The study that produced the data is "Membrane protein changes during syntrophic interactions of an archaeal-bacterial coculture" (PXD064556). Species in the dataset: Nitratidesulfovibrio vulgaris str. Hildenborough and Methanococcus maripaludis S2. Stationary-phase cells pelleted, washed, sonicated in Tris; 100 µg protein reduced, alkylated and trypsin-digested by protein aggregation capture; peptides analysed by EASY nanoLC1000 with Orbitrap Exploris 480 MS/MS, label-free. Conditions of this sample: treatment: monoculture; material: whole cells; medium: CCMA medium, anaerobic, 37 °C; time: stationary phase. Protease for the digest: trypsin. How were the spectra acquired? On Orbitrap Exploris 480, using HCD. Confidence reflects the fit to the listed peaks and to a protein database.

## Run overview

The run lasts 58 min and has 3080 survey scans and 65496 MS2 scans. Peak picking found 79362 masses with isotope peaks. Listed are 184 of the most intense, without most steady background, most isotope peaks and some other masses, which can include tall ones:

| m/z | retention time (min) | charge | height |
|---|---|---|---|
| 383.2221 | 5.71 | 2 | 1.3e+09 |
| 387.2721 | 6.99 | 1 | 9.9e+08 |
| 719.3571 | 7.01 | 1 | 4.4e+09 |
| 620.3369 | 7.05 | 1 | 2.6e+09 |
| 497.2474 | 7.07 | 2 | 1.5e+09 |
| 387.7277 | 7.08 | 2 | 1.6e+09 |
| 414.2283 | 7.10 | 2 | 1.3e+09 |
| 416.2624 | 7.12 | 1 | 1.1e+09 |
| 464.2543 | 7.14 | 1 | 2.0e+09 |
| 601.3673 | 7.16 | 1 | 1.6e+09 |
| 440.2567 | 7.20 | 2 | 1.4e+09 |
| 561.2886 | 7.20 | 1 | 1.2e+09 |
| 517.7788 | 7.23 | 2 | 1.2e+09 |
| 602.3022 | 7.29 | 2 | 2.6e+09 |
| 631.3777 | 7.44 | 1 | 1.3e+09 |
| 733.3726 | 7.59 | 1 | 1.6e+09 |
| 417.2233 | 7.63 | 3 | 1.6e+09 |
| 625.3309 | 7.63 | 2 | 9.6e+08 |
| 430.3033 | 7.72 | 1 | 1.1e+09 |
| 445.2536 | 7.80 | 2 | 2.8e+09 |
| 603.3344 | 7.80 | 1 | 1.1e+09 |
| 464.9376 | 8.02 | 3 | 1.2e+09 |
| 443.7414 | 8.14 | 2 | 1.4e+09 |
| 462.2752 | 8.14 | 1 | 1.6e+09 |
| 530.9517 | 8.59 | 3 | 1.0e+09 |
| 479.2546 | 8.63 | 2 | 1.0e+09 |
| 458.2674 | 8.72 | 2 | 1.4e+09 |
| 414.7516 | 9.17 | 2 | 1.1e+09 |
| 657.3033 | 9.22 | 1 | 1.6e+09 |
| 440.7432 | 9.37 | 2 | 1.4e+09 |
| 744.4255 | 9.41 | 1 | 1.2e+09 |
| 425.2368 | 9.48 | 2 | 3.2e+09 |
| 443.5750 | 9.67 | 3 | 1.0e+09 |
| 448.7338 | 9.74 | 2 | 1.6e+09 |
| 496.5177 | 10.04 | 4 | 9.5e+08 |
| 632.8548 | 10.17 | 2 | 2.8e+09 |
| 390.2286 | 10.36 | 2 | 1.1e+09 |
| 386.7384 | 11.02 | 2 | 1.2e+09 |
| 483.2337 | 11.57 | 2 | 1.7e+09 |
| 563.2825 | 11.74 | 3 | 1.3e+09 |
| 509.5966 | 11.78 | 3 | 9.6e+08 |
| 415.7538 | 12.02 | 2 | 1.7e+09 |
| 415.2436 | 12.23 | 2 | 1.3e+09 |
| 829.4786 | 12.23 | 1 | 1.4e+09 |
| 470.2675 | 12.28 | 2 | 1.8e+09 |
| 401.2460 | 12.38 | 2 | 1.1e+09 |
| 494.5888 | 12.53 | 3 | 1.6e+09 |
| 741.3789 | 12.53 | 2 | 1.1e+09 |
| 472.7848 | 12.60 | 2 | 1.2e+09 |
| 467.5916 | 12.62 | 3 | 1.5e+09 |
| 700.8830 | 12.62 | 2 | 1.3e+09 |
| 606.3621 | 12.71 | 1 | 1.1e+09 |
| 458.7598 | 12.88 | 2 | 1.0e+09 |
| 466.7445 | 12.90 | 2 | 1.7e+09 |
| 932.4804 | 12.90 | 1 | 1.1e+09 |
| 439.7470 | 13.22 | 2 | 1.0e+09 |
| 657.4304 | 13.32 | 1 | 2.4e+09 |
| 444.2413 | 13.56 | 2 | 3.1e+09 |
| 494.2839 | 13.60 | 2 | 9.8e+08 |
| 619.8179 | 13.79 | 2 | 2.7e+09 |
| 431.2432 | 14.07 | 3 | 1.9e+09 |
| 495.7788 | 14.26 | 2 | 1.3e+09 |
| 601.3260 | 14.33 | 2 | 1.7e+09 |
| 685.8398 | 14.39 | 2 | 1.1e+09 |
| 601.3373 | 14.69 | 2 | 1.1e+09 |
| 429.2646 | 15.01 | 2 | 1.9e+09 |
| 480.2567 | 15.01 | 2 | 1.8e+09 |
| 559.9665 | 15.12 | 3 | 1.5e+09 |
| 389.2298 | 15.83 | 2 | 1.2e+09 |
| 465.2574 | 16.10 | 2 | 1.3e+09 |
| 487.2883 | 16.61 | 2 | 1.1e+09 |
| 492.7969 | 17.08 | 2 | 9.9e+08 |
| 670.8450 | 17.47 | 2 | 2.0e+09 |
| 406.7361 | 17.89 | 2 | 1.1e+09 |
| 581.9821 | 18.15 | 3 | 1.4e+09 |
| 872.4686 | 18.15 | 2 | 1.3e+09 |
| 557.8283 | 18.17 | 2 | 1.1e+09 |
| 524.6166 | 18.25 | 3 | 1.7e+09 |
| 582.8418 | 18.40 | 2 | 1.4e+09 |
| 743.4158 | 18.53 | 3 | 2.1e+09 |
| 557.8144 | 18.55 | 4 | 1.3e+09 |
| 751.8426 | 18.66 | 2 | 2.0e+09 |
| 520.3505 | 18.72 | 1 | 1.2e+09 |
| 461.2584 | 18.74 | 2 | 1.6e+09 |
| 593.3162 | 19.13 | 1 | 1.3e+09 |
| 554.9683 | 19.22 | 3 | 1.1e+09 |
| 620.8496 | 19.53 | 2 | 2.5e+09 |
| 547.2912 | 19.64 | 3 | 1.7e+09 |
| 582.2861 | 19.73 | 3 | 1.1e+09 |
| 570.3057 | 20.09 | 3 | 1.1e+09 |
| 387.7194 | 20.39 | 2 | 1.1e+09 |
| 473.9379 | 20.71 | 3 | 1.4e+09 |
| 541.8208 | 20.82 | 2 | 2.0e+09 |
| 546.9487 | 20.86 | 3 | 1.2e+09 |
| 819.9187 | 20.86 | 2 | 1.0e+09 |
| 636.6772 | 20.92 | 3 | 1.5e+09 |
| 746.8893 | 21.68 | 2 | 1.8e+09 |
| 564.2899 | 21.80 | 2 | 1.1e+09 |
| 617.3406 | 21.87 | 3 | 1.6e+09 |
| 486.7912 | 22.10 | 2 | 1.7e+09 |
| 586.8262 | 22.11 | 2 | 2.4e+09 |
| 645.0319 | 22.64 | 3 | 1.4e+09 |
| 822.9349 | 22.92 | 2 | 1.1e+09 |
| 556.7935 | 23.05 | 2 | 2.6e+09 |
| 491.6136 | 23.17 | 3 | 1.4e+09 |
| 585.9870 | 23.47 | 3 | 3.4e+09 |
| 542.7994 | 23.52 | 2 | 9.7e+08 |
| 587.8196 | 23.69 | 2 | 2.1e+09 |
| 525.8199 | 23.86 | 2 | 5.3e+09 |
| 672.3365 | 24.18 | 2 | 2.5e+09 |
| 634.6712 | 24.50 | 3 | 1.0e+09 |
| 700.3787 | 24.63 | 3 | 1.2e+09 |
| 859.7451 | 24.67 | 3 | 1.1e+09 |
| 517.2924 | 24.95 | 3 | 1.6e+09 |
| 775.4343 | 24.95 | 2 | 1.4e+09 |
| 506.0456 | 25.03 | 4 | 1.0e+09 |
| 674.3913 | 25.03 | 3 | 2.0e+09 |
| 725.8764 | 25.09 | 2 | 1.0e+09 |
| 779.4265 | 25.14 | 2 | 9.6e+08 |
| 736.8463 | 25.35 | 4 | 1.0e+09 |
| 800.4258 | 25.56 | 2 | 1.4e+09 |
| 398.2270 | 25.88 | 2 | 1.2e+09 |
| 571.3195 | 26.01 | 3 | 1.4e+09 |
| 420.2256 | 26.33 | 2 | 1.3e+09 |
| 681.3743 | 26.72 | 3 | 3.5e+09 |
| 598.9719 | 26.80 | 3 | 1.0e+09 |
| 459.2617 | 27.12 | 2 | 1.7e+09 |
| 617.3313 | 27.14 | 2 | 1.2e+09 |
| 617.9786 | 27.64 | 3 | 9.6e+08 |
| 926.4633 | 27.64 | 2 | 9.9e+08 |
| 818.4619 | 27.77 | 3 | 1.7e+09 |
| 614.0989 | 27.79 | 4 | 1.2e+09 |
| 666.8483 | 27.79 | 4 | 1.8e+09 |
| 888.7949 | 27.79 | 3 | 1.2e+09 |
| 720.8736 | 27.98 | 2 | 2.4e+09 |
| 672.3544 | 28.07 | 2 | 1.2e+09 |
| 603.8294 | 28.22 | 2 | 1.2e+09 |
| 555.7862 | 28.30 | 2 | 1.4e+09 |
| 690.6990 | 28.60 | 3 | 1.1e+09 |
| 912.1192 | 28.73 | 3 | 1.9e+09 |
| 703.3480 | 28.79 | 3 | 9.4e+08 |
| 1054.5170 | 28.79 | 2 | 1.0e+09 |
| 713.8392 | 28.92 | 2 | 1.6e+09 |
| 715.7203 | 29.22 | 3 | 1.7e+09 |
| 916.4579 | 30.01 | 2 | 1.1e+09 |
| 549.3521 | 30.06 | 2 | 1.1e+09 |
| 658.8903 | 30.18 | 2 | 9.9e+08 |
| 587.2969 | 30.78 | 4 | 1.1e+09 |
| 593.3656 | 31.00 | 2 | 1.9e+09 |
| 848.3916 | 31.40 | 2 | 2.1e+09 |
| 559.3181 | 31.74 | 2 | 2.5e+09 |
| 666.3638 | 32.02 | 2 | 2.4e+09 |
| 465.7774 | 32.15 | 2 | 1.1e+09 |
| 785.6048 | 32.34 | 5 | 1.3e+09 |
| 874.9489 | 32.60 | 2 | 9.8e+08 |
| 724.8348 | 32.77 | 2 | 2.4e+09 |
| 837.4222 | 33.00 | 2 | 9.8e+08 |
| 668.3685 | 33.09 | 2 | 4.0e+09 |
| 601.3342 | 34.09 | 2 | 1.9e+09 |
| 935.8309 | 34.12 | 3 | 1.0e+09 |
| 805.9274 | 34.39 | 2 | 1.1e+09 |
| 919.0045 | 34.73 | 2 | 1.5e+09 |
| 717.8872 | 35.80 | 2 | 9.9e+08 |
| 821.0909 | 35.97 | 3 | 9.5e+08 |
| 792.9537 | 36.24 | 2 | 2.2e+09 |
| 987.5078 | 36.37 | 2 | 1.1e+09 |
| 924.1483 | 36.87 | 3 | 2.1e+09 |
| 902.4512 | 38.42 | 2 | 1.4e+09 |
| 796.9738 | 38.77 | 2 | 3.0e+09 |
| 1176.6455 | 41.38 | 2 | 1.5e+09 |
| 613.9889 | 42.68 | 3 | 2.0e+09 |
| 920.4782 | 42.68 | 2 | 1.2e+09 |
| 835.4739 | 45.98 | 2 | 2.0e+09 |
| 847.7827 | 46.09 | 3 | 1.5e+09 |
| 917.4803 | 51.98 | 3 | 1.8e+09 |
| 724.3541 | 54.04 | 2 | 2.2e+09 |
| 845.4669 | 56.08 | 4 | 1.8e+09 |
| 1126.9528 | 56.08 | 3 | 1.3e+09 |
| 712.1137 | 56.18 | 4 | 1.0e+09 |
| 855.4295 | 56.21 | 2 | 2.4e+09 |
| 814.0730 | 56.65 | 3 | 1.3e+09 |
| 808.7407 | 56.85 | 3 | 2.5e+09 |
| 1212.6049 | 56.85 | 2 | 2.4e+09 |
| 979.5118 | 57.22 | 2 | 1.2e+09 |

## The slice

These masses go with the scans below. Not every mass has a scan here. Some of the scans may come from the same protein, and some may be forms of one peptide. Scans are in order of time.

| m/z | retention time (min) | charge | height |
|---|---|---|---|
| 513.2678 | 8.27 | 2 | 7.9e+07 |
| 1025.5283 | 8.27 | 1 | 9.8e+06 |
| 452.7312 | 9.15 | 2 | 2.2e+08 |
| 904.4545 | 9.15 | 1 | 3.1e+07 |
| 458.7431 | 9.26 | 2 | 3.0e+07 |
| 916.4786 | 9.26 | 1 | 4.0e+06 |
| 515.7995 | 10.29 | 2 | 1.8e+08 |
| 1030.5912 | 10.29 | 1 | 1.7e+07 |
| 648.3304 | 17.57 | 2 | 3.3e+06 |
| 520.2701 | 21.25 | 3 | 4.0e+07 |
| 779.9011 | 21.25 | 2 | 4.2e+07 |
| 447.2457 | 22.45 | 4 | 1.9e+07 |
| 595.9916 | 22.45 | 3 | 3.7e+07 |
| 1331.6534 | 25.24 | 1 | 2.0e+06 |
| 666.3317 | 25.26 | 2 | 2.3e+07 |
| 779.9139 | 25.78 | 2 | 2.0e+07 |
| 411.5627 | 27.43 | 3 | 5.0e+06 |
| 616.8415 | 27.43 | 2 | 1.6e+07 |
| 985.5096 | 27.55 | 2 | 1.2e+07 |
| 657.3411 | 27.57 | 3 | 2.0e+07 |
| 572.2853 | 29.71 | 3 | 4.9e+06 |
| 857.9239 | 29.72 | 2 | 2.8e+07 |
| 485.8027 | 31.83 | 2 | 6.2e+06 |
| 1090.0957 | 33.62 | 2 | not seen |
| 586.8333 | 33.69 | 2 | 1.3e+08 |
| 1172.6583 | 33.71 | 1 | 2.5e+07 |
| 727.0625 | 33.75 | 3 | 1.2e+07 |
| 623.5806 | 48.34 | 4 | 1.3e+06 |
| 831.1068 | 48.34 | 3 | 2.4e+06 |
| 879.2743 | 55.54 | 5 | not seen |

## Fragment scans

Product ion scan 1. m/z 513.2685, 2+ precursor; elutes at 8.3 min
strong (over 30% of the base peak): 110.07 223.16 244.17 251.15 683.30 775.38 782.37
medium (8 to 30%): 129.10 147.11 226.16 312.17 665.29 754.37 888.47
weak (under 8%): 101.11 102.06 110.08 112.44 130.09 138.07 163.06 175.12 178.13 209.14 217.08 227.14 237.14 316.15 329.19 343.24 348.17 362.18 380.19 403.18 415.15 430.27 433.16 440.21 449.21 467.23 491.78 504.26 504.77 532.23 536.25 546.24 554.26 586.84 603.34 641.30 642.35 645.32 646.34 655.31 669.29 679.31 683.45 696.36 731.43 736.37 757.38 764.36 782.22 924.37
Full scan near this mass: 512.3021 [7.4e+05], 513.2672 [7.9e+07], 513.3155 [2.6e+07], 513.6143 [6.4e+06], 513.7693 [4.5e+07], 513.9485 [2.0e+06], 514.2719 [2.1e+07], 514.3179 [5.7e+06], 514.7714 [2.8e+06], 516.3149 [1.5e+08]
Proposed peptides:
1) HIESSEVPK (prob. 99%)
Peak identities:
101.11,Imm-K
102.06,Imm-E
110.07,Imm-H
129.10,y1-H2O+
130.09,y1-NH3+
147.11,y1+
217.08,int. ES
223.16,a2+
226.16,y2-H2O+
227.14,y2-NH3+
244.17,y2+
251.15,b2+
316.15,int. SEV
343.24,y3+
362.18,b3-H2O+
380.19,b3+
403.18,int. SSEV
433.16,int. ESSE
440.21,b8++
449.21,b4-H2O+
467.23,b4+
504.26,parent-H2O++
536.25,b5-H2O+
554.26,b5+
646.34,y6+
655.31,a6+
665.29,b6-H2O+
683.30,b6+
754.37,a7+
757.38,y7-H2O+
764.36,b7-H2O+
775.38,y7+
782.37,b7+
888.47,y8+

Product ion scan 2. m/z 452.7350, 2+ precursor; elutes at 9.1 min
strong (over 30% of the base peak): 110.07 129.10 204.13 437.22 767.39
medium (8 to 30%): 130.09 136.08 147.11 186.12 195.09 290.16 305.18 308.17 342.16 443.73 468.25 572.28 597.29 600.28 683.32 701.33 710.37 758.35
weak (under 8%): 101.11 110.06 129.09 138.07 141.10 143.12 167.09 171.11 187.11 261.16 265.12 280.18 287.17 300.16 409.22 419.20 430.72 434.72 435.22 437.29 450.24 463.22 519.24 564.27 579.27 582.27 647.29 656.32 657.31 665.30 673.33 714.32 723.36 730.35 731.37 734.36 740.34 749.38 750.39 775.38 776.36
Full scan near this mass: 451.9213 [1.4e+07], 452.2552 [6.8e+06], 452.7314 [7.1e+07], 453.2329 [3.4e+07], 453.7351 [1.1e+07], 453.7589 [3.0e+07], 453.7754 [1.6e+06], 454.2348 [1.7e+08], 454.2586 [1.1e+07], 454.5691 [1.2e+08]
Proposed peptides:
1) HGLEYTGK (prob. 90%)
Peak identities:
101.11,Imm-K
110.07,Imm-H
129.10,y1-H2O+
130.09,y1-NH3+
136.08,Imm-Y
143.12,int. GL-CO
147.11,y1+
167.09,a2+
171.11,int. GL
186.12,y2-H2O+
187.11,y2-NH3+
195.09,b2+
204.13,y2+
265.12,int. YT
280.18,a3+
287.17,y3-H2O+
290.16,b3-H2O+
300.16,int. GLE
305.18,y3+
308.17,b3+
342.16,b6-H2O++
409.22,a4+
419.20,b4-H2O+
437.22,b4+
443.73,parent-H2O++
450.24,y4-H2O+
463.22,int. GLEY
468.25,y4+
572.28,a5+
579.27,y5-H2O+
582.27,b5-H2O+
597.29,y5+
600.28,b5+
673.33,a6+
683.32,b6-H2O+
701.33,b6+
710.37,y6+
730.35,a7+
740.34,b7-H2O+
749.38,y7-H2O+
758.35,b7+
767.39,y7+

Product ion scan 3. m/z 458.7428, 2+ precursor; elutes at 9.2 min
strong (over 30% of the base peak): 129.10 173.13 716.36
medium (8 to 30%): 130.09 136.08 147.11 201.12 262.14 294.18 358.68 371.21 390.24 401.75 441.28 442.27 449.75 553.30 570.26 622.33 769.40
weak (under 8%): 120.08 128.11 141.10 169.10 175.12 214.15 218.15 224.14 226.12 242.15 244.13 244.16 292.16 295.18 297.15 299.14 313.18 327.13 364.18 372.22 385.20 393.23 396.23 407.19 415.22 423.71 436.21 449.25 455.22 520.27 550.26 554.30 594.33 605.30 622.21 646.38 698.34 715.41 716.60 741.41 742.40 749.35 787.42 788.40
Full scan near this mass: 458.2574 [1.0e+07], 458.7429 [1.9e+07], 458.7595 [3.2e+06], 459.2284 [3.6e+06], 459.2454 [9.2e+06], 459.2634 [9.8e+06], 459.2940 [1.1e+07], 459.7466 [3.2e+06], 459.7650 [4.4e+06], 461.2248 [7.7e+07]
Proposed peptides:
1) SIYYKDK (prob. 99%)
Peak identities:
129.10,y1-H2O+
130.09,y1-NH3+
136.08,Imm-Y
147.11,y1+
173.13,a2+
201.12,b2+
244.13,y2-H2O+
262.14,y2+
292.16,int. YK
358.68,y5++
364.18,b3+
372.22,y3-H2O+
390.24,y3+
407.19,int. YKD
553.30,y4+
570.26,int. YYKD
716.36,y5+

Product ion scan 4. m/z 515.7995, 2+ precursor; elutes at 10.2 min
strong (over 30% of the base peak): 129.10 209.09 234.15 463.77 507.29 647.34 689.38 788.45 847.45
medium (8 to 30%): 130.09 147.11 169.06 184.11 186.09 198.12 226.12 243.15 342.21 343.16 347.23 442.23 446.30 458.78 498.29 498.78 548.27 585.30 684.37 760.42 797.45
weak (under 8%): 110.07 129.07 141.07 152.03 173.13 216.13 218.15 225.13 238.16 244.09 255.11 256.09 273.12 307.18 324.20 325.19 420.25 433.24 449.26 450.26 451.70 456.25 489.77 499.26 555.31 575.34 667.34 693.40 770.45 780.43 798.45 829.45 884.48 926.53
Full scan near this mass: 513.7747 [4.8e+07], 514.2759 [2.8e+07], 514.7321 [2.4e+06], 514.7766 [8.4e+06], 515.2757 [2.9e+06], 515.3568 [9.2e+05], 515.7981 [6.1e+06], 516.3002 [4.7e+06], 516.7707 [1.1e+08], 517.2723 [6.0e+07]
Proposed peptides:
1) NKVNEVLSK (prob. 99%)
Peak identities:
129.10,y1-H2O+
130.09,y1-NH3+
147.11,y1+
216.13,y2-H2O+
225.13,b2-H2O+
226.12,b2-NH3+
234.15,y2+
243.15,b2+
244.09,int. NE
324.20,b3-H2O+
325.19,b3-NH3+
342.21,b3+
343.16,int. VNE
347.23,y3+
442.23,int. VNEV
446.30,y4+
450.26,y8-NH3++
456.25,int. NEVL
458.78,y8++
507.29,parent-NH3++
575.34,y5+
585.30,b5+
667.34,b6-NH3+
684.37,b6+
689.38,y6+
770.45,y7-H2O+
780.43,b7-NH3+
788.45,y7+
797.45,b7+
884.48,b8+
Likely co-fragmented peptide: GQSLVDNTAK, 2+, precursor 516.77. Ions: b2+ 186.09, y2+ 218.15, b3+ 273.12, y4+ 433.24, y5+ 548.27, y6+ 647.34, y7+ 760.42, y8+ 847.45

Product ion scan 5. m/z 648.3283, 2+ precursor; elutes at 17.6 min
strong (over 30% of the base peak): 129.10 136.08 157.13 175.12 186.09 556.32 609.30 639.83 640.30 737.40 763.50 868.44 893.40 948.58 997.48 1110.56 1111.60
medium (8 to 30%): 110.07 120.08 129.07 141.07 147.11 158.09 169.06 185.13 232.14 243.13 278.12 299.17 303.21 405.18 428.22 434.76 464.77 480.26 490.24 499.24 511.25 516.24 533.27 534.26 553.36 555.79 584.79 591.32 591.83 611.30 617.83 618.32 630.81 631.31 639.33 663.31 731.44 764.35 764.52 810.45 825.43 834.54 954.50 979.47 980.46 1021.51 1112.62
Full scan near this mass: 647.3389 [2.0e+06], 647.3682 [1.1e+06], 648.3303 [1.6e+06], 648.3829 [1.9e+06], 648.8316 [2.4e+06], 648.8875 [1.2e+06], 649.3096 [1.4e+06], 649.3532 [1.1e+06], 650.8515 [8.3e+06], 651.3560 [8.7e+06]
Proposed peptides:
1) GQIEMKETFGR (prob. 99%)
Peak identities:
120.08,Imm-F
158.09,a2+
169.06,b2-NH3+
175.12,y1+
186.09,b2+
232.14,y2+
299.17,b3+
428.22,b4+
480.26,y4+
490.24,y8-H2O++
499.24,y8++
555.79,y9++
609.30,y5+
611.30,y10-NH3++
737.40,y6+
868.44,y7+
979.47,y8-H2O+
980.46,y8-H2O+ M+1
997.48,y8+
1110.56,y9+

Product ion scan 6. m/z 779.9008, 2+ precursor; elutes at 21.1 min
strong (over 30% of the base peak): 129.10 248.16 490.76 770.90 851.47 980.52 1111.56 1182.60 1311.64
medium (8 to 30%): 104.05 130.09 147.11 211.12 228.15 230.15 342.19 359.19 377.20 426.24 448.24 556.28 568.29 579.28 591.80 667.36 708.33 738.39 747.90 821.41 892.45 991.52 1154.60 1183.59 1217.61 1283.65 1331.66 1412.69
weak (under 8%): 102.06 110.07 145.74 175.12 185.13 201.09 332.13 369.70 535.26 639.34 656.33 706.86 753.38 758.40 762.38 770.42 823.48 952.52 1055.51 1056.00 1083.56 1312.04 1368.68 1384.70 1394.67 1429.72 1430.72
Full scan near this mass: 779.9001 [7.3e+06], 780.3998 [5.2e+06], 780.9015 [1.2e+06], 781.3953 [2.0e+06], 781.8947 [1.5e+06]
Proposed peptides:
1) ARNPEVALEMAETK (prob. 99%)
Peak identities:
102.06,Imm-E
104.05,Imm-M
129.10,y1-H2O+
130.09,y1-NH3+
147.11,y1+
185.13,int. AL
201.09,int. AE
211.12,b2-NH3+
228.15,b2+
230.15,y2-H2O+
248.16,y2+
332.13,int. EMA
342.19,b3+
359.19,y3-H2O+
369.70,b7++
377.20,y3+
426.24,b8++
448.24,y4+
490.76,b9++
556.28,b10++
568.29,b5+
579.28,y5+
591.80,b11++
656.33,b12++
667.36,b6+
706.86,b13++
708.33,y6+
738.39,b7+
770.90,parent-H2O++
821.41,y7+
823.48,a8+
851.47,b8+
892.45,y8+
952.52,a9+
980.52,b9+
991.52,y9+
1083.56,a10+
1111.56,b10+
1154.60,a11+
1182.60,b11+
1217.61,y11+
1311.64,b12+
1331.66,y12+
1384.70,a13+
1394.67,b13-H2O+
1412.69,b13+

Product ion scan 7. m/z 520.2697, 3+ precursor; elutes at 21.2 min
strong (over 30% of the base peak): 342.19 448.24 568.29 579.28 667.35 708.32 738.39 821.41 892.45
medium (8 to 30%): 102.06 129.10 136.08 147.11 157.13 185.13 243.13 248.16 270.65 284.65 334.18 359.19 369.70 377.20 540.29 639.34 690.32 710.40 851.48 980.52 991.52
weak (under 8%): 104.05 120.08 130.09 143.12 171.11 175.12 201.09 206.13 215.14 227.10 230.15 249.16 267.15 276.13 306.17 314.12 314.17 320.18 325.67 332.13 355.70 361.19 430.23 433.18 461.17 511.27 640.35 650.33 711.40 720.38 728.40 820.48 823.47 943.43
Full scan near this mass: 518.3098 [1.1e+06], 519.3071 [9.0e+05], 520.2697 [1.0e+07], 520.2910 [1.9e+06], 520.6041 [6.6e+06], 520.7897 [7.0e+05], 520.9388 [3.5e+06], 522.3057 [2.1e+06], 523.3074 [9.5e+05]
Same neutral mass as scan 6, in a different charge state and at about the same time. The peaks in common include that scan's y2+, y3+, y4+, y5+, y6+, y7+, y8+ and y9+.
Proposed peptides:
1) ARNPEVALEMAETK (prob. 99%)
Peak identities:
102.06,Imm-E
104.05,Imm-M
129.10,y1-H2O+
130.09,y1-NH3+
143.12,int. VA-CO
147.11,y1+
157.13,int. AL-CO
171.11,int. VA
185.13,int. AL
201.09,int. AE
215.14,int. LE-CO
227.10,int. PE
230.15,y2-H2O+
243.13,int. LE
248.16,y2+
276.13,b5-NH3++
284.65,b5++
314.12,int. EMA-H2O
314.17,int. ALE
325.67,b6-NH3++
332.13,int. EMA
334.18,b6++
342.19,b3+
359.19,y3-H2O+
361.19,b7-NH3++
369.70,b7++
377.20,y3+
430.23,y4-H2O+
433.18,int. MAET
448.24,y4+
461.17,int. EMAE
540.29,a5+
568.29,b5+
579.28,y5+
667.35,b6+
690.32,y6-H2O+
708.32,y6+
720.38,b7-H2O+
738.39,b7+
821.41,y7+
851.48,b8+
892.45,y8+
980.52,b9+
991.52,y9+

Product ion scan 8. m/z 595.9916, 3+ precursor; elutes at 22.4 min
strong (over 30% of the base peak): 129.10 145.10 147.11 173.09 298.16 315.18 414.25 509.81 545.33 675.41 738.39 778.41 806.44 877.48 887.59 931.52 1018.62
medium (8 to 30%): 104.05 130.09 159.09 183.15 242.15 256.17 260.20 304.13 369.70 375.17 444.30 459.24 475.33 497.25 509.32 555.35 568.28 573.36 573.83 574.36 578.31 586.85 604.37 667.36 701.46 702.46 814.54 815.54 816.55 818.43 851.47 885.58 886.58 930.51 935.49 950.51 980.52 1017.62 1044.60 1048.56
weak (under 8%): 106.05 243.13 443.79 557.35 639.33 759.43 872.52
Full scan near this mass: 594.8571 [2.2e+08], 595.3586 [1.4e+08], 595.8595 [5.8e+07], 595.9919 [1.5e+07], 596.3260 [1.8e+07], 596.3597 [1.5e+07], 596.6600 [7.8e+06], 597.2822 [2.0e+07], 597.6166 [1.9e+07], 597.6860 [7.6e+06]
Compared with scan 7, the neutral mass is about 227.17 Da heavier. Shared peaks include scan 7's b5+, b6+, b7+, b7++, b8+, b9+ and y1+. Moved by the same mass: scan 7's y2+ to 475.33 (y4+ here), y3+ to 604.37 (y5+ here), y4+ to 675.41 (y6+ here), y5+ to 806.44 (y7+ here), y6+ to 935.49 (y8+ here).
Proposed peptides:
1) ARNPEVALEMAETKVK (prob. 99%)
Peak identities:
104.05,Imm-M
129.10,y1-H2O+
130.09,y1-NH3+
147.11,y1+
369.70,b7++
459.24,y8-H2O++
475.33,y4+
568.28,b5+
604.37,y5+
639.33,int. PEVALE
667.36,b6+
675.41,y6+
738.39,b7+
806.44,y7+
851.47,b8+
935.49,y8+
980.52,b9+
1048.56,y9+

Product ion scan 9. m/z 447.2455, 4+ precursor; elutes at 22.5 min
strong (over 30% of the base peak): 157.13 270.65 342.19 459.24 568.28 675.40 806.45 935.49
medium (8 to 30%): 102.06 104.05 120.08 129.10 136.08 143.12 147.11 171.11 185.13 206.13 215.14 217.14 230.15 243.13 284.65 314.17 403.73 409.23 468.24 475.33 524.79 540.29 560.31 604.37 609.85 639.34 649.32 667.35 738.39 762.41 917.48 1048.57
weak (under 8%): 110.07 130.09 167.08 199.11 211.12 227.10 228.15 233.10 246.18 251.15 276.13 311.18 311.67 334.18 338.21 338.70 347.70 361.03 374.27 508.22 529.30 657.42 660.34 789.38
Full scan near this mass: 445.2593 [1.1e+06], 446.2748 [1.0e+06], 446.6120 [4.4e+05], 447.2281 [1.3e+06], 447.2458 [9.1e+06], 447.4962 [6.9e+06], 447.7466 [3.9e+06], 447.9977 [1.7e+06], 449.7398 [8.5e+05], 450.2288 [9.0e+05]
Same neutral mass as scan 8, in a different charge state and at about the same time. Recurring here: that scan's b7+, y1+, y4+, y5+, y6+, y7+, y8+ and y9+.
Proposed peptides:
1) ARNPEVALEMAETKVK (prob. 99%)
Peak identities:
102.06,Imm-E
104.05,Imm-M
129.10,y1-H2O+
130.09,y1-NH3+
143.12,int. VA-CO
147.11,y1+
157.13,int. AL-CO
171.11,int. VA
185.13,int. AL
199.11,int. PE-CO
211.12,b2-NH3+
215.14,int. LE-CO
227.10,int. PE
228.15,b2+
230.15,int. TK
243.13,int. LE
246.18,y2+
276.13,b5-NH3++
284.65,b5++
314.17,int. ALE
334.18,b6++
338.21,y6++
342.19,b3+
374.27,y3+
403.73,y7++
459.24,y8-H2O++
468.24,y8++
475.33,y4+
524.79,y9++
540.29,a5+
560.31,y10++
568.28,b5+
604.37,y5+
609.85,y11++
667.35,b6+
675.40,y6+
738.39,b7+
806.45,y7+
917.48,y8-H2O+
935.49,y8+
1048.57,y9+

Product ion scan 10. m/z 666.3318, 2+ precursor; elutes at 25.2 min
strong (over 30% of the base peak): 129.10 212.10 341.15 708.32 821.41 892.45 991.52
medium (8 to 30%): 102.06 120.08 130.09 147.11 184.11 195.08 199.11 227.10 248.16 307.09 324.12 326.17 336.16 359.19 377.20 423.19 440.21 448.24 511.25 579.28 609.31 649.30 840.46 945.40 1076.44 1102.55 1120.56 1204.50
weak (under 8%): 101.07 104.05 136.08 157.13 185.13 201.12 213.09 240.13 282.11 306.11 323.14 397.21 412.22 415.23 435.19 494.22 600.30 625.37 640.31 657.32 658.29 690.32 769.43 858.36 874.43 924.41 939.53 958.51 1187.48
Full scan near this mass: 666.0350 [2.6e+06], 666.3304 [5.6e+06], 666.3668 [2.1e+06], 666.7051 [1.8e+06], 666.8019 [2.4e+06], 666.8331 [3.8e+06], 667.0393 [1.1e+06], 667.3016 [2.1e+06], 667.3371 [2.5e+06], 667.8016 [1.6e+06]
Against scan 6, the neutral mass is about 227.14 Da lighter. Shared peaks include that scan's y2+, y3+, y4+, y5+, y6+, y7+, y8+ and y9+. Moved by the same mass: scan 6's b5+ to 341.15 (b3+ here), b6+ to 440.21 (b4+ here), b7+ to 511.25 (b5+ here).
Proposed peptides:
1) NPEVALEMAETK (prob. 99%)
Peak identities:
102.06,Imm-E
104.05,Imm-M
129.10,y1-H2O+
130.09,y1-NH3+
147.11,y1+
157.13,int. AL-CO
184.11,a2+
185.13,int. AL
195.08,b2-NH3+
199.11,int. PE-CO
212.10,b2+
227.10,int. PE
248.16,y2+
323.14,b3-H2O+
324.12,b3-NH3+
326.17,int. PEV
341.15,b3+
359.19,y3-H2O+
377.20,y3+
397.21,int. PEVA
412.22,a4+
423.19,b4-NH3+
440.21,b4+
448.24,y4+
494.22,b5-NH3+
511.25,b5+
579.28,y5+
600.30,y11-H2O++
609.31,y11++
690.32,y6-H2O+
708.32,y6+
821.41,y7+
874.43,y8-H2O+
892.45,y8+
991.52,y9+
1102.55,y10-H2O+
1120.56,y10+

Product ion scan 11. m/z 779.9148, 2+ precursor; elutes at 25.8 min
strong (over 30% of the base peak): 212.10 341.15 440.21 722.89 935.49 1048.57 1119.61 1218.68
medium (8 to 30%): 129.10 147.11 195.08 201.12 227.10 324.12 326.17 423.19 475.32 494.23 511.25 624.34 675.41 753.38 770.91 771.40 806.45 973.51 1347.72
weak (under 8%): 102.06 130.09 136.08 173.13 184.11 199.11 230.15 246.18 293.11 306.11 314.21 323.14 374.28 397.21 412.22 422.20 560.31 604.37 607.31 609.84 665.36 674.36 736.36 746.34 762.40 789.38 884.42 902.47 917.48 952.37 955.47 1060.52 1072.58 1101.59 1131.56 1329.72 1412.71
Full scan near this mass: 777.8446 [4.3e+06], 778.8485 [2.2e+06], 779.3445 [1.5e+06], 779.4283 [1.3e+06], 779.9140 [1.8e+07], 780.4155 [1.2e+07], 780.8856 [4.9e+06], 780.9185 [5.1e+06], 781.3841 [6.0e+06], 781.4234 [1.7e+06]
Relative to scan 9, the neutral mass is about 227.14 Da lighter. The peaks in common include scan 9's y4+, y5+, y6+, y7+, y8+, y9+, y10++ and y11++. Shifted by that mass: that scan's b5+ to 341.15 (b3+ here), b6+ to 440.21 (b4+ here), b7+ to 511.25 (b5+ here).
Proposed peptides:
1) NPEVALEMAETKVK (prob. 99%)
Peak identities:
102.06,Imm-E
129.10,y1-H2O+
130.09,y1-NH3+
147.11,y1+
184.11,a2+
195.08,b2-NH3+
199.11,int. PE-CO
212.10,b2+
227.10,int. PE
230.15,int. TK
246.18,y2+
323.14,b3-H2O+
324.12,b3-NH3+
326.17,int. PEV
341.15,b3+
374.28,y3+
397.21,int. PEVA
412.22,a4+
422.20,b4-H2O+
423.19,b4-NH3+
440.21,b4+
475.32,y4+
494.23,b5-NH3+
511.25,b5+
560.31,y10++
604.37,y5+
607.31,b6-NH3+
609.84,y11++
624.34,b6+
665.36,y12-H2O++
674.36,y12++
675.41,y6+
722.89,y13++
753.38,b7+
770.91,parent-H2O++
771.40,parent-NH3++
806.45,y7+
884.42,b8+
917.48,y8-H2O+
935.49,y8+
1048.57,y9+
1101.59,y10-H2O+
1119.61,y10+
1218.68,y11+
1329.72,y12-H2O+
1347.72,y12+
1412.71,b13+

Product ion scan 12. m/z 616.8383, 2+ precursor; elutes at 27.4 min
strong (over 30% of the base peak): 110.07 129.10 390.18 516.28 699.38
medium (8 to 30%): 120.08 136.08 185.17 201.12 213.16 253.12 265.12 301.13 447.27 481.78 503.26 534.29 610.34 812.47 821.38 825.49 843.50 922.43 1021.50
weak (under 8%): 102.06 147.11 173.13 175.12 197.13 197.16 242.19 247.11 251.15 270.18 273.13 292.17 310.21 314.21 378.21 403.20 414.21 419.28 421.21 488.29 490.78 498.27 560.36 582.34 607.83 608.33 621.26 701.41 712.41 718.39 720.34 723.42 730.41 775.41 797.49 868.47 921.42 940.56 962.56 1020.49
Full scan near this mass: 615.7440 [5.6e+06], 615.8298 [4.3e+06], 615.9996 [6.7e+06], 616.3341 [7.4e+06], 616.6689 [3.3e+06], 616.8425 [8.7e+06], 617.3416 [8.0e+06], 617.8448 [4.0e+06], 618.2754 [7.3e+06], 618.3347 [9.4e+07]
Proposed peptides:
1) EYKLPVIHYA (prob. 99%)
Peak identities:
102.06,a1+
110.07,Imm-H
136.08,Imm-Y
185.17,int. VI-CO
197.13,int. PV
213.16,int. VI
242.19,int. KL
251.15,int. IH
253.12,y2+
265.12,a2+
273.13,int. HY-CO
292.17,int. YK
301.13,int. HY
310.21,int. LPV
390.18,y3+
403.20,b3-H2O+
421.21,b3+
447.27,int. PVIH
481.78,b8-H2O++
490.78,b8++
503.26,y4+
516.28,b4-H2O+
534.29,b4+
607.83,parent-H2O++
608.33,parent-H2O++ M+1
610.34,int. PVIHY
699.38,y6+
712.41,b6-H2O+
730.41,b6+
812.47,y7+
825.49,b7-H2O+
843.50,b7+
940.56,y8+
962.56,b8-H2O+

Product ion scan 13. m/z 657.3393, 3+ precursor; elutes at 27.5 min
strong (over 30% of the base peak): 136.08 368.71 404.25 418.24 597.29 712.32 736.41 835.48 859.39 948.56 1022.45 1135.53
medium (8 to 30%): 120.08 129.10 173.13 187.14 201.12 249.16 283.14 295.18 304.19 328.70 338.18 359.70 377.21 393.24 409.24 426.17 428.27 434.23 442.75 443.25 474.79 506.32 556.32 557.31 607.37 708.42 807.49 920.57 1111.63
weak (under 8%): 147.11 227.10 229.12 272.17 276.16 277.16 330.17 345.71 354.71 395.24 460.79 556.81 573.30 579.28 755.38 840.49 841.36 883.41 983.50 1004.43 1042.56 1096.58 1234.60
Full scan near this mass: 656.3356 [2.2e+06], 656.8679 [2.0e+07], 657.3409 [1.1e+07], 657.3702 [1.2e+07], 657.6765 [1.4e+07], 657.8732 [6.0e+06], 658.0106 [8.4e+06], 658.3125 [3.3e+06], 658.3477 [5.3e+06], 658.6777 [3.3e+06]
Proposed peptides:
1) VRHLTEVLYFDYGTEK (prob. 99%)
Peak identities:
120.08,b2-NH3++
129.10,y1-H2O+
136.08,Imm-Y
147.11,y1+
201.12,int. EV-CO
229.12,int. EV
249.16,int. LY-CO
276.16,y2+
277.16,int. LY
295.18,b5-H2O++
304.19,b5++
330.17,int. TEV
359.70,b6-H2O++
368.71,b6++
377.21,y3+
393.24,b3+
409.24,b7-H2O++
418.24,b7++
426.17,int. YFD
434.23,y4+
443.25,int. LTEV
474.79,b8++
506.32,b4+
556.32,b9++
579.28,y5-H2O+
597.29,y5+
607.37,b5+
708.42,a6+
712.32,y6+
736.41,b6+
807.49,a7+
835.48,b7+
859.39,y7+
920.57,a8+
948.56,b8+
1004.43,y8-H2O+
1022.45,y8+
1111.63,b9+
1135.53,y9+
1234.60,y10+

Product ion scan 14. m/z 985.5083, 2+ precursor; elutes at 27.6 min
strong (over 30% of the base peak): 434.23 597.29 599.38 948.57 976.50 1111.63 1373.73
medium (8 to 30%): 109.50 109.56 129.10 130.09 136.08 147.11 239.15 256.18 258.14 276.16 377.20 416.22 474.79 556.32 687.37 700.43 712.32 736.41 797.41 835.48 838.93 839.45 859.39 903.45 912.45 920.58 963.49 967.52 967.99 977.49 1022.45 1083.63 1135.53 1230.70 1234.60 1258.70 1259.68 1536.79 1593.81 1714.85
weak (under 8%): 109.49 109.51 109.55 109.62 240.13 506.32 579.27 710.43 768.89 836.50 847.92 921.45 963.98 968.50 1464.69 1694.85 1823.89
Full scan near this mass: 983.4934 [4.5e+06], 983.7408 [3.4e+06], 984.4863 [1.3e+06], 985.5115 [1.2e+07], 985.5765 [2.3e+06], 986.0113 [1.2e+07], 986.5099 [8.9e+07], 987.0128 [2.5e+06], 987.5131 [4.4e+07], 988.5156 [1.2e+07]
The same neutral mass as scan 13, at another charge and at about the same time. Recurring here: scan 13's y3+, y4+, y5+, y6+, y7+, y8+, y9+ and y10+.
Proposed peptides:
1) VRHLTEVLYFDYGTEK (prob. 99%)
Peak identities:
129.10,y1-H2O+
130.09,y1-NH3+
136.08,Imm-Y
147.11,y1+
239.15,b2-NH3+
256.18,b2+
258.14,y2-H2O+
276.16,y2+
377.20,y3+
416.22,y4-H2O+
434.23,y4+
474.79,b8++
506.32,b4+
556.32,b9++
579.27,y5-H2O+
597.29,y5+
687.37,b11++
712.32,y6+
736.41,b6+
768.89,b12++
797.41,b13++
835.48,b7+
838.93,b14-H2O++
847.92,b14++
859.39,y7+
903.45,b15-H2O++
912.45,b15++
948.57,b8+
976.50,parent-H2O++
1022.45,y8+
1083.63,a9+
1111.63,b9+
1135.53,y9+
1230.70,a10+
1234.60,y10+
1258.70,b10+
1373.73,b11+
1464.69,y12+
1536.79,b12+
1593.81,b13+
1694.85,b14+
1714.85,y14+
1823.89,b15+

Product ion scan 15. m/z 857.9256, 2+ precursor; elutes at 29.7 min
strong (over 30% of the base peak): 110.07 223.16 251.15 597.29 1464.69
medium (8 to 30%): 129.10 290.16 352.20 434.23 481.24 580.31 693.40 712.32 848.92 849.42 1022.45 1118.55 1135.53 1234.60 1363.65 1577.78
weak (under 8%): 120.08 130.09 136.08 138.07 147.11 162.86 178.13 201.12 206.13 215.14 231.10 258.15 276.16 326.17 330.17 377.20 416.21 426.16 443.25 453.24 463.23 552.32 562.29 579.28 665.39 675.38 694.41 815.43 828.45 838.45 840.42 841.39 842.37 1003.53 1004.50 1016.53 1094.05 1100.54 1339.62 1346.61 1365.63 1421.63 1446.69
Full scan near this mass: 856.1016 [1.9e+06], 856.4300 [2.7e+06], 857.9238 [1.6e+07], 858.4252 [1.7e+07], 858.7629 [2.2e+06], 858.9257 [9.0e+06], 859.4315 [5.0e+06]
Compared with scan 13, this peptide measures about 255.16 Da lighter. Recurring here: that scan's y2+, y3+, y4+, y5+, y6+, y8+, y9+ and y10+. Moved by the same mass: scan 13's b6+ to 481.24 (b4+ here), b7+ to 580.31 (b5+ here), b8+ to 693.40 (b6+ here).
Proposed peptides:
1) HLTEVLYFDYGTEK (prob. 99%)
Peak identities:
110.07,Imm-H
120.08,Imm-F
129.10,y1-H2O+
130.09,y1-NH3+
136.08,Imm-Y
147.11,y1+
215.14,int. LT
223.16,a2+
231.10,int. TE
251.15,b2+
258.15,y2-H2O+
276.16,y2+
330.17,int. TEV
352.20,b3+
377.20,y3+
416.21,y4-H2O+
426.16,int. YFD
434.23,y4+
443.25,int. LTEV
453.24,a4+
463.23,b4-H2O+
481.24,b4+
552.32,a5+
579.28,y5-H2O+
580.31,b5+
597.29,y5+
675.38,b6-H2O+
693.40,b6+
712.32,y6+
838.45,b7-H2O+
848.92,parent-H2O++
849.42,parent-NH3++
1003.53,b8+
1022.45,y8+
1100.54,b9-H2O+
1118.55,b9+
1135.53,y9+
1234.60,y10+
1346.61,y11-NH3+
1363.65,y11+
1446.69,y12-H2O+
1464.69,y12+
1577.78,y13+

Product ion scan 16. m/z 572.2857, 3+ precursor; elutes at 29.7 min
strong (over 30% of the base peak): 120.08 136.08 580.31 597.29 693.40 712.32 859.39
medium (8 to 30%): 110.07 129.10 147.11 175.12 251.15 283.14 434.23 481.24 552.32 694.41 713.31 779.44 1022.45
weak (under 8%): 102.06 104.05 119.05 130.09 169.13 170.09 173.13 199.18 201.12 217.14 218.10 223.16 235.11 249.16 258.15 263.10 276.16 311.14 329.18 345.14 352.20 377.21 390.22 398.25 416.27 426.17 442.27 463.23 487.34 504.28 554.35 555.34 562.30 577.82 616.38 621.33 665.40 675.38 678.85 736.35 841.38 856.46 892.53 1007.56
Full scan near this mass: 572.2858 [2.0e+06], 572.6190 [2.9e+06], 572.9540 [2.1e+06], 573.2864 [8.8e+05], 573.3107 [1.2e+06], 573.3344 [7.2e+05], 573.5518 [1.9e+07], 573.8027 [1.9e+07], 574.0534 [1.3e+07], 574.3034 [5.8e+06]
The same neutral mass as scan 15, at another charge and at about the same time. Recurring here: scan 15's b6+, y1+, y2+, y3+, y4+, y5+, y6+ and y8+.
Proposed peptides:
1) HLTEVLYFDYGTEK (prob. 99%)
Peak identities:
102.06,Imm-E
110.07,Imm-H
120.08,Imm-F
129.10,y1-H2O+
130.09,y1-NH3+
136.08,Imm-Y
147.11,y1+
223.16,a2+
235.11,int. FD-CO
251.15,b2+
258.15,y2-H2O+
263.10,int. FD
276.16,y2+
283.14,int. YF-CO
311.14,int. YF
352.20,b3+
377.21,y3+
426.17,int. YFD
434.23,y4+
463.23,b4-H2O+
481.24,b4+
552.32,a5+
562.30,b5-H2O+
580.31,b5+
597.29,y5+
665.40,a6+
675.38,b6-H2O+
693.40,b6+
712.32,y6+
841.38,y7-H2O+
856.46,b7+
859.39,y7+
1022.45,y8+
Likely co-fragmented peptide: NMDDSFDIYEIKAR, 3+, precursor 572.94. Ions: y1+ 175.12, y4+ 487.34, y5+ 616.38, y6+ 779.44, y8+ 1007.56

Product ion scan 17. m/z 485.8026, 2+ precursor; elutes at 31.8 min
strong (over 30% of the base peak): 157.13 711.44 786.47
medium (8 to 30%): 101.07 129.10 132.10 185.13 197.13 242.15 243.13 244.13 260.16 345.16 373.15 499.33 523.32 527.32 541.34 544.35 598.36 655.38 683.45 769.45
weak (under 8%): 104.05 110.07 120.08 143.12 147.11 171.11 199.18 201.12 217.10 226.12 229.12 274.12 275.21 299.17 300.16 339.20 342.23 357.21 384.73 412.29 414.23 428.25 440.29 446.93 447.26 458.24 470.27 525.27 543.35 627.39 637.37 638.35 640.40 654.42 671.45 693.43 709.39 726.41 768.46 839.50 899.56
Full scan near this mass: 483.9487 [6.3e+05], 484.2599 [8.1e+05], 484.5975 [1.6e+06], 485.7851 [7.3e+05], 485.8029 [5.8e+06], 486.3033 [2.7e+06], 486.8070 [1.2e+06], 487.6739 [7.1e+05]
Proposed peptides:
1) ALDKLGIQL (prob. 99%)
Peak identities:
101.07,Imm-Q
132.10,y1+
143.12,int. LG-CO
157.13,a2+
171.11,int. LG
185.13,b2+
201.12,int. LD-CO
229.12,int. LD
242.15,y2-H2O+
243.13,y2-NH3+
244.13,int. DK
260.16,y2+
299.17,int. GIQ
300.16,b3+
357.21,int. LDK
384.73,y7-H2O++
412.29,int. KLGI
414.23,int. DKLG
428.25,b4+
523.32,b5-H2O+
541.34,b5+
543.35,y5+
598.36,b6+
654.42,y6-NH3+
671.45,y6+
683.45,a7+
693.43,b7-H2O+
711.44,b7+
768.46,y7-H2O+
769.45,y7-NH3+
786.47,y7+
839.50,b8+
899.56,y8+

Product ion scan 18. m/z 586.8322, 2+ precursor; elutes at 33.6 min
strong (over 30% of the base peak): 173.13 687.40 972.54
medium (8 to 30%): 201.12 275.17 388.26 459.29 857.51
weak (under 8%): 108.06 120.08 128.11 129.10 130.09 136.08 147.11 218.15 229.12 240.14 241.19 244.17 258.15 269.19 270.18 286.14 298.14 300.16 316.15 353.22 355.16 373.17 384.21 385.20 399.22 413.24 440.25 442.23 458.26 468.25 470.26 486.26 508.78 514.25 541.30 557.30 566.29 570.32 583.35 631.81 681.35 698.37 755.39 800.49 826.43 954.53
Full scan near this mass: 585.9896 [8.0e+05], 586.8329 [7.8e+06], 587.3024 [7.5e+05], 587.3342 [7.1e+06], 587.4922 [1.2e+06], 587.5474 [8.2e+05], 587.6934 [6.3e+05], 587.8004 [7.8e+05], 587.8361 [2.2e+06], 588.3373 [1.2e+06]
Proposed peptides:
1) SLDGLVEAIGAK (prob. 99%)
Peak identities:
129.10,y1-H2O+
130.09,y1-NH3+
147.11,y1+
173.13,a2+
201.12,b2+
218.15,y2+
229.12,int. LD
258.15,y3-NH3+
270.18,int. GLV
275.17,y3+
286.14,int. LDG
298.14,b3-H2O+
300.16,int. VEA
316.15,b3+
355.16,b4-H2O+
373.17,b4+
388.26,y4+
399.22,int. LDGL
413.24,int. LVEA
458.26,a5+
459.29,y5+
468.25,b5-H2O+
486.26,b5+
570.32,y6-H2O+
687.40,y7+
800.49,y8+
857.51,y9+
954.53,y10-H2O+
972.54,y10+

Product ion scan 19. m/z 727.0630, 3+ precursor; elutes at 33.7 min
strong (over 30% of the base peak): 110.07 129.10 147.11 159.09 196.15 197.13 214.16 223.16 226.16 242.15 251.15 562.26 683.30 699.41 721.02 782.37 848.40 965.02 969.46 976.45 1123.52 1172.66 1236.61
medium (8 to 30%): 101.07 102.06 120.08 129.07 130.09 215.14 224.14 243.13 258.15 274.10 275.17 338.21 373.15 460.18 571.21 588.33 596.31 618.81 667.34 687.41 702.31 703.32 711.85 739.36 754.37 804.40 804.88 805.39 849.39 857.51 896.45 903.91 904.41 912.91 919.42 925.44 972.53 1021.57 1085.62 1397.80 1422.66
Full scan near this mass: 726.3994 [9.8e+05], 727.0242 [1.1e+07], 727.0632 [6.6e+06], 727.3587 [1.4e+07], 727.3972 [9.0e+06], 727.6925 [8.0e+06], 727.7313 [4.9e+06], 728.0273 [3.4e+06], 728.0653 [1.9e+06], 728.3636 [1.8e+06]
Compared with scan 18, the neutral mass is about 1006.52 Da heavier. The peaks in common include that scan's y1+, y3+, y7+, y9+ and y10+.
Proposed peptides:
1) HIESSEVPKSLDGLVEAIGAK (prob. 99%)
Peak identities:
102.06,Imm-E
110.07,Imm-H
129.10,y1-H2O+
130.09,y1-NH3+
147.11,y1+
223.16,a2+
251.15,b2+
258.15,y3-NH3+
275.17,y3+
588.33,y6+
683.30,b6+
687.41,y7+
699.41,y14++
754.37,a7+
782.37,b7+
857.51,y9+
965.02,y19++
972.53,y10+
1021.57,y20++
1085.62,y11+
1172.66,y12+
1397.80,y14+
Likely co-fragmented peptide: QIIESGEWIFGDHASSFQK, 3+, precursor 727.02. Ions: b2+ 242.15, y5+ 596.31, y6+ 667.34, y7+ 804.40, y8+ 919.42, y9+ 976.45, y10+ 1123.52, y11+ 1236.61

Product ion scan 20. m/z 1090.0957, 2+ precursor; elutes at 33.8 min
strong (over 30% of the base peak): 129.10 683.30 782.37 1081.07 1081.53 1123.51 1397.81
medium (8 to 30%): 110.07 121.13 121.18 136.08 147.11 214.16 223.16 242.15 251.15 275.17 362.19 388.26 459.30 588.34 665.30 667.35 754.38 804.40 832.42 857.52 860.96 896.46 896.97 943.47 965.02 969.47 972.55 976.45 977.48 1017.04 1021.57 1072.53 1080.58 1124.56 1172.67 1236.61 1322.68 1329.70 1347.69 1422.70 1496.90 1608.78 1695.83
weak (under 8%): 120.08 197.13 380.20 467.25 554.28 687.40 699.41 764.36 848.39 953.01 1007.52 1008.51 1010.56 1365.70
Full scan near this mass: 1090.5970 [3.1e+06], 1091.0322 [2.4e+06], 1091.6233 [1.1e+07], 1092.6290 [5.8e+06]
Same neutral mass as scan 19, at another charge and at about the same time. Shared peaks include scan 19's y7+, y9+, y10+, y12+, y14+, y14++, y19++ and y20++.
Proposed peptides:
1) HIESSEVPKSLDGLVEAIGAK (prob. 90%)
Peak identities:
110.07,Imm-H
129.10,y1-H2O+
147.11,y1+
223.16,a2+
251.15,b2+
275.17,y3+
362.19,b3-H2O+
380.20,b3+
388.26,y4+
459.30,y5+
588.34,y6+
665.30,b6-H2O+
683.30,b6+
687.40,y7+
699.41,y14++
754.38,a7+
764.36,b7-H2O+
782.37,b7+
857.52,y9+
860.96,b16++
896.46,b17++
953.01,b18++
965.02,y19++
972.55,y10+
1007.52,b9+
1008.51,b20-NH3++
1017.04,b20++
1021.57,y20++
1081.07,parent-H2O++
1172.67,y12+
1322.68,b12+
1397.81,y14+
1496.90,y15+
Likely co-fragmented peptide: QIIESGEWIFGDHASSFQK, 2+, precursor 1090.03. Ions: b2+ 242.15, y6+ 667.35, y7+ 804.40, y9+ 976.45, y11+ 1236.61, y12+ 1422.70

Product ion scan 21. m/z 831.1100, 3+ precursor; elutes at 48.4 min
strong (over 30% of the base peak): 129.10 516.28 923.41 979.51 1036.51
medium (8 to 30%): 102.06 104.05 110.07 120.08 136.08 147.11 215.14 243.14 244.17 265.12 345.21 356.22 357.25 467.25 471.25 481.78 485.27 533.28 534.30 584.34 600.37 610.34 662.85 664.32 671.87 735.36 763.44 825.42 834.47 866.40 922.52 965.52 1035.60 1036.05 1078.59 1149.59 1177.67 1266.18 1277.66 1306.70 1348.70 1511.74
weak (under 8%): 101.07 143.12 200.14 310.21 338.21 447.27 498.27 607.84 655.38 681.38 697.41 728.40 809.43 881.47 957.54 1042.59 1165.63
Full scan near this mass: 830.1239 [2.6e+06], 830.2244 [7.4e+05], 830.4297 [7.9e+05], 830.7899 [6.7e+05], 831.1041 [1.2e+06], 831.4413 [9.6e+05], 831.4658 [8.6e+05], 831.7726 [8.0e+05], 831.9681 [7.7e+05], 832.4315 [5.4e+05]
Proposed peptides:
1) EYKLPVIHYAQLLGMAMGMTPK (prob. 99%)
Peak identities:
101.07,Imm-Q
102.06,a1+
104.05,Imm-M
110.07,Imm-H
129.10,y1-H2O+
136.08,Imm-Y
147.11,y1+
244.17,y2+
265.12,a2+
310.21,int. LPV
345.21,y3+
447.27,int. PVIH
481.78,b8-H2O++
516.28,b4-H2O+
533.28,y5+
534.30,b4+
607.84,b10++
610.34,int. PVIHY
662.85,b11-H2O++
664.32,y6+
671.87,b11++
681.38,int. PVIHYA
728.40,b12++
735.36,y7+
825.42,parent-NH3+++
866.40,y8+
923.41,y9+
979.51,y18++
1036.05,y19++
1036.51,y10+
1149.59,y11+
1277.66,y12+
1348.70,y13+
1511.74,y14+

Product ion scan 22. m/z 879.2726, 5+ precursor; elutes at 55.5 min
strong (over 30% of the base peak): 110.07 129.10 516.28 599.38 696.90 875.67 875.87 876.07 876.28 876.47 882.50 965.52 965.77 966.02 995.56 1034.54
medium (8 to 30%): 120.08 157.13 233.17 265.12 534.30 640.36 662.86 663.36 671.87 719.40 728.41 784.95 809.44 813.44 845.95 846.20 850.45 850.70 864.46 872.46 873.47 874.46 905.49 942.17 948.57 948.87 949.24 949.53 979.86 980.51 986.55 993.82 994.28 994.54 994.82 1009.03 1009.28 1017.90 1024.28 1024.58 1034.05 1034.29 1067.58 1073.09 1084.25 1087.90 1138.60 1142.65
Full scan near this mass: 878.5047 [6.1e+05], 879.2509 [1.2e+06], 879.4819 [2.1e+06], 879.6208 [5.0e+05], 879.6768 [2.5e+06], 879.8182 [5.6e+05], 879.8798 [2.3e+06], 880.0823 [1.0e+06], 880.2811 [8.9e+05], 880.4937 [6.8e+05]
Relative to scan 21, the neutral mass is about 1901.02 Da heavier. The peaks in common include scan 21's b4+, b11++ and b12++.
Proposed peptides:
1) EYKLPVIHYAQLLGMAMGMTPKEVALDLHFIPADPLLEK (prob. 90%)
Peak identities:
110.07,Imm-H
120.08,Imm-F
129.10,y1-H2O+
265.12,a2+
516.28,b4-H2O+
534.30,b4+
599.38,y5+
640.36,y11++
662.86,b11-H2O++
663.36,b11-NH3++
671.87,b11++
696.90,y12++
719.40,b12-H2O++
728.41,b12++
784.95,b13++
875.67,parent-H2O^5
875.87,parent-NH3^5
876.07,parent-NH3^5 M+1
876.28,parent-NH3^5 M+2
876.47,parent-NH3^5 M+3
882.50,y8+
905.49,b16-H2O++
942.17,y26+++
979.86,y27+++
1024.58,y18++
1073.09,y19++
1084.25,b29+++
1142.65,y10+

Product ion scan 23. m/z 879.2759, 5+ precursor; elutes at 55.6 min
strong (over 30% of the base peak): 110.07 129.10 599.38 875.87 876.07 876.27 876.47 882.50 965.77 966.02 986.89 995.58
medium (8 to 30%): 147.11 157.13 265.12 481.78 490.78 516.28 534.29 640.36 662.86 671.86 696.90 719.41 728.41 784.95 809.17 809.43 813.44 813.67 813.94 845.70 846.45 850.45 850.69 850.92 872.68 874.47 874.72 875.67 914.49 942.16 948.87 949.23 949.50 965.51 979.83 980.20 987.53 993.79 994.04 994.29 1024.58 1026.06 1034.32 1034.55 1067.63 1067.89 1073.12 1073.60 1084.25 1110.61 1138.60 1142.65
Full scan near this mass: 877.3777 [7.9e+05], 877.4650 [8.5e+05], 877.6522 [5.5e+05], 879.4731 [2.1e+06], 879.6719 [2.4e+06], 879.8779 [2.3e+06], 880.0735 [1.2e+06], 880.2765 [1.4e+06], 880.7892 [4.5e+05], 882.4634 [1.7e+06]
Same precursor as scan 22 and at about the same time. Recurring here: scan 22's y5+, y8+, y10+, y11++, y12++, y18++, y19++ and y26+++.
Proposed peptides:
1) EYKLPVIHYAQLLGMAMGMTPKEVALDLHFIPADPLLEK (prob. 90%)
Peak identities:
110.07,Imm-H
129.10,y1-H2O+
147.11,y1+
265.12,a2+
481.78,b8-H2O++
490.78,b8++
516.28,b4-H2O+
534.29,b4+
599.38,y5+
640.36,y11++
662.86,b11-H2O++
671.86,b11++
696.90,y12++
719.41,b12-H2O++
728.41,b12++
784.95,b13++
875.67,parent-H2O^5
875.87,parent-NH3^5
876.07,parent-NH3^5 M+1
876.27,parent-NH3^5 M+2
876.47,parent-NH3^5 M+3
882.50,y8+
914.49,b16++
942.16,y26+++
995.58,y9+
1024.58,y18++
1073.12,y19++
1084.25,b29+++
1142.65,y10+

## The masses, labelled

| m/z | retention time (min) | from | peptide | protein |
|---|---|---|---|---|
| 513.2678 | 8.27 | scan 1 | HIESSEVPK | hdrB1 |
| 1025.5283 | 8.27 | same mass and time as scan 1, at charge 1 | HIESSEVPK | hdrB1 |
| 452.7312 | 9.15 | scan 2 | HGLEYTGK | hdrB1 |
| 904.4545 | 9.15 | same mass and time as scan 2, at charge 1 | HGLEYTGK | hdrB1 |
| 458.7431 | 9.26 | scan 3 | SIYYKDK | hdrB1 |
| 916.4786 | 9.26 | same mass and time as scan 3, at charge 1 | SIYYKDK | hdrB1 |
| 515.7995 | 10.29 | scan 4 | NKVNEVLSK | hdrB1 |
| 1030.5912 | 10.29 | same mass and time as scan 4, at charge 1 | NKVNEVLSK | hdrB1 |
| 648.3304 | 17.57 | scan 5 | GQIEMKETFGR | hdrB1 |
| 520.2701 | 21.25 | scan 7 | ARNPEVALEMAETK | hdrB1 |
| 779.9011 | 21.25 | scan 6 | ARNPEVALEMAETK | hdrB1 |
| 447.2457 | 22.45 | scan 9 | ARNPEVALEMAETKVK | hdrB1 |
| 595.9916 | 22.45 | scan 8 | ARNPEVALEMAETKVK | hdrB1 |
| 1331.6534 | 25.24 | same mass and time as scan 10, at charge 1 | NPEVALEMAETK | hdrB1 |
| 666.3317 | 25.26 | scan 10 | NPEVALEMAETK | hdrB1 |
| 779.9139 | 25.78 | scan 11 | NPEVALEMAETKVK | hdrB1 |
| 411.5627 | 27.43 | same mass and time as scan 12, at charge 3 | EYKLPVIHYA | hdrB1 |
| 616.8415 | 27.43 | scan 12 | EYKLPVIHYA | hdrB1 |
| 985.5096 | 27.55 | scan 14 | VRHLTEVLYFDYGTEK | hdrB1 |
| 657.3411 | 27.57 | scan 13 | VRHLTEVLYFDYGTEK | hdrB1 |
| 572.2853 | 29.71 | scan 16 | HLTEVLYFDYGTEK | hdrB1 |
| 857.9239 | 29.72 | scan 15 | HLTEVLYFDYGTEK | hdrB1 |
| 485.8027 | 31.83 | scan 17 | ALDKLGIQL | hdrB1 |
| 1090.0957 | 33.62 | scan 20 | HIESSEVPKSLDGLVEAIGAK | hdrB1 |
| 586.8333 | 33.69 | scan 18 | SLDGLVEAIGAK | hdrB1 |
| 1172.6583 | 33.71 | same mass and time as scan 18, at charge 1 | SLDGLVEAIGAK | hdrB1 |
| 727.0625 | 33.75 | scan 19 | HIESSEVPKSLDGLVEAIGAK | hdrB1 |
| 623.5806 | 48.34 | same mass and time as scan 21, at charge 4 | EYKLPVIHYAQLLGMAMGMTPK | hdrB1 |
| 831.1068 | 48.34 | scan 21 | EYKLPVIHYAQLLGMAMGMTPK | hdrB1 |
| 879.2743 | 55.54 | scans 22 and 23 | EYKLPVIHYAQLLGMAMGMTPKEVALDLHFIPADPLLEK | hdrB1 |

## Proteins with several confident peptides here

- Scans 1, 2, 3, 4, 5, 6, 7, 8, 9, 10, 11, 12, 13, 14, 15, 16, 17, 18, 19, 20, 21, 22 and 23: 17 peptides of H(2)/formate:CoB-CoM heterodisulfide,ferredoxin reductase subunit B1 (hdrB1, Q6LY38). These scans cover residues 30-38, 105-121, 124-139, 168-195, 207-222 and 246-295 of its 301 residues.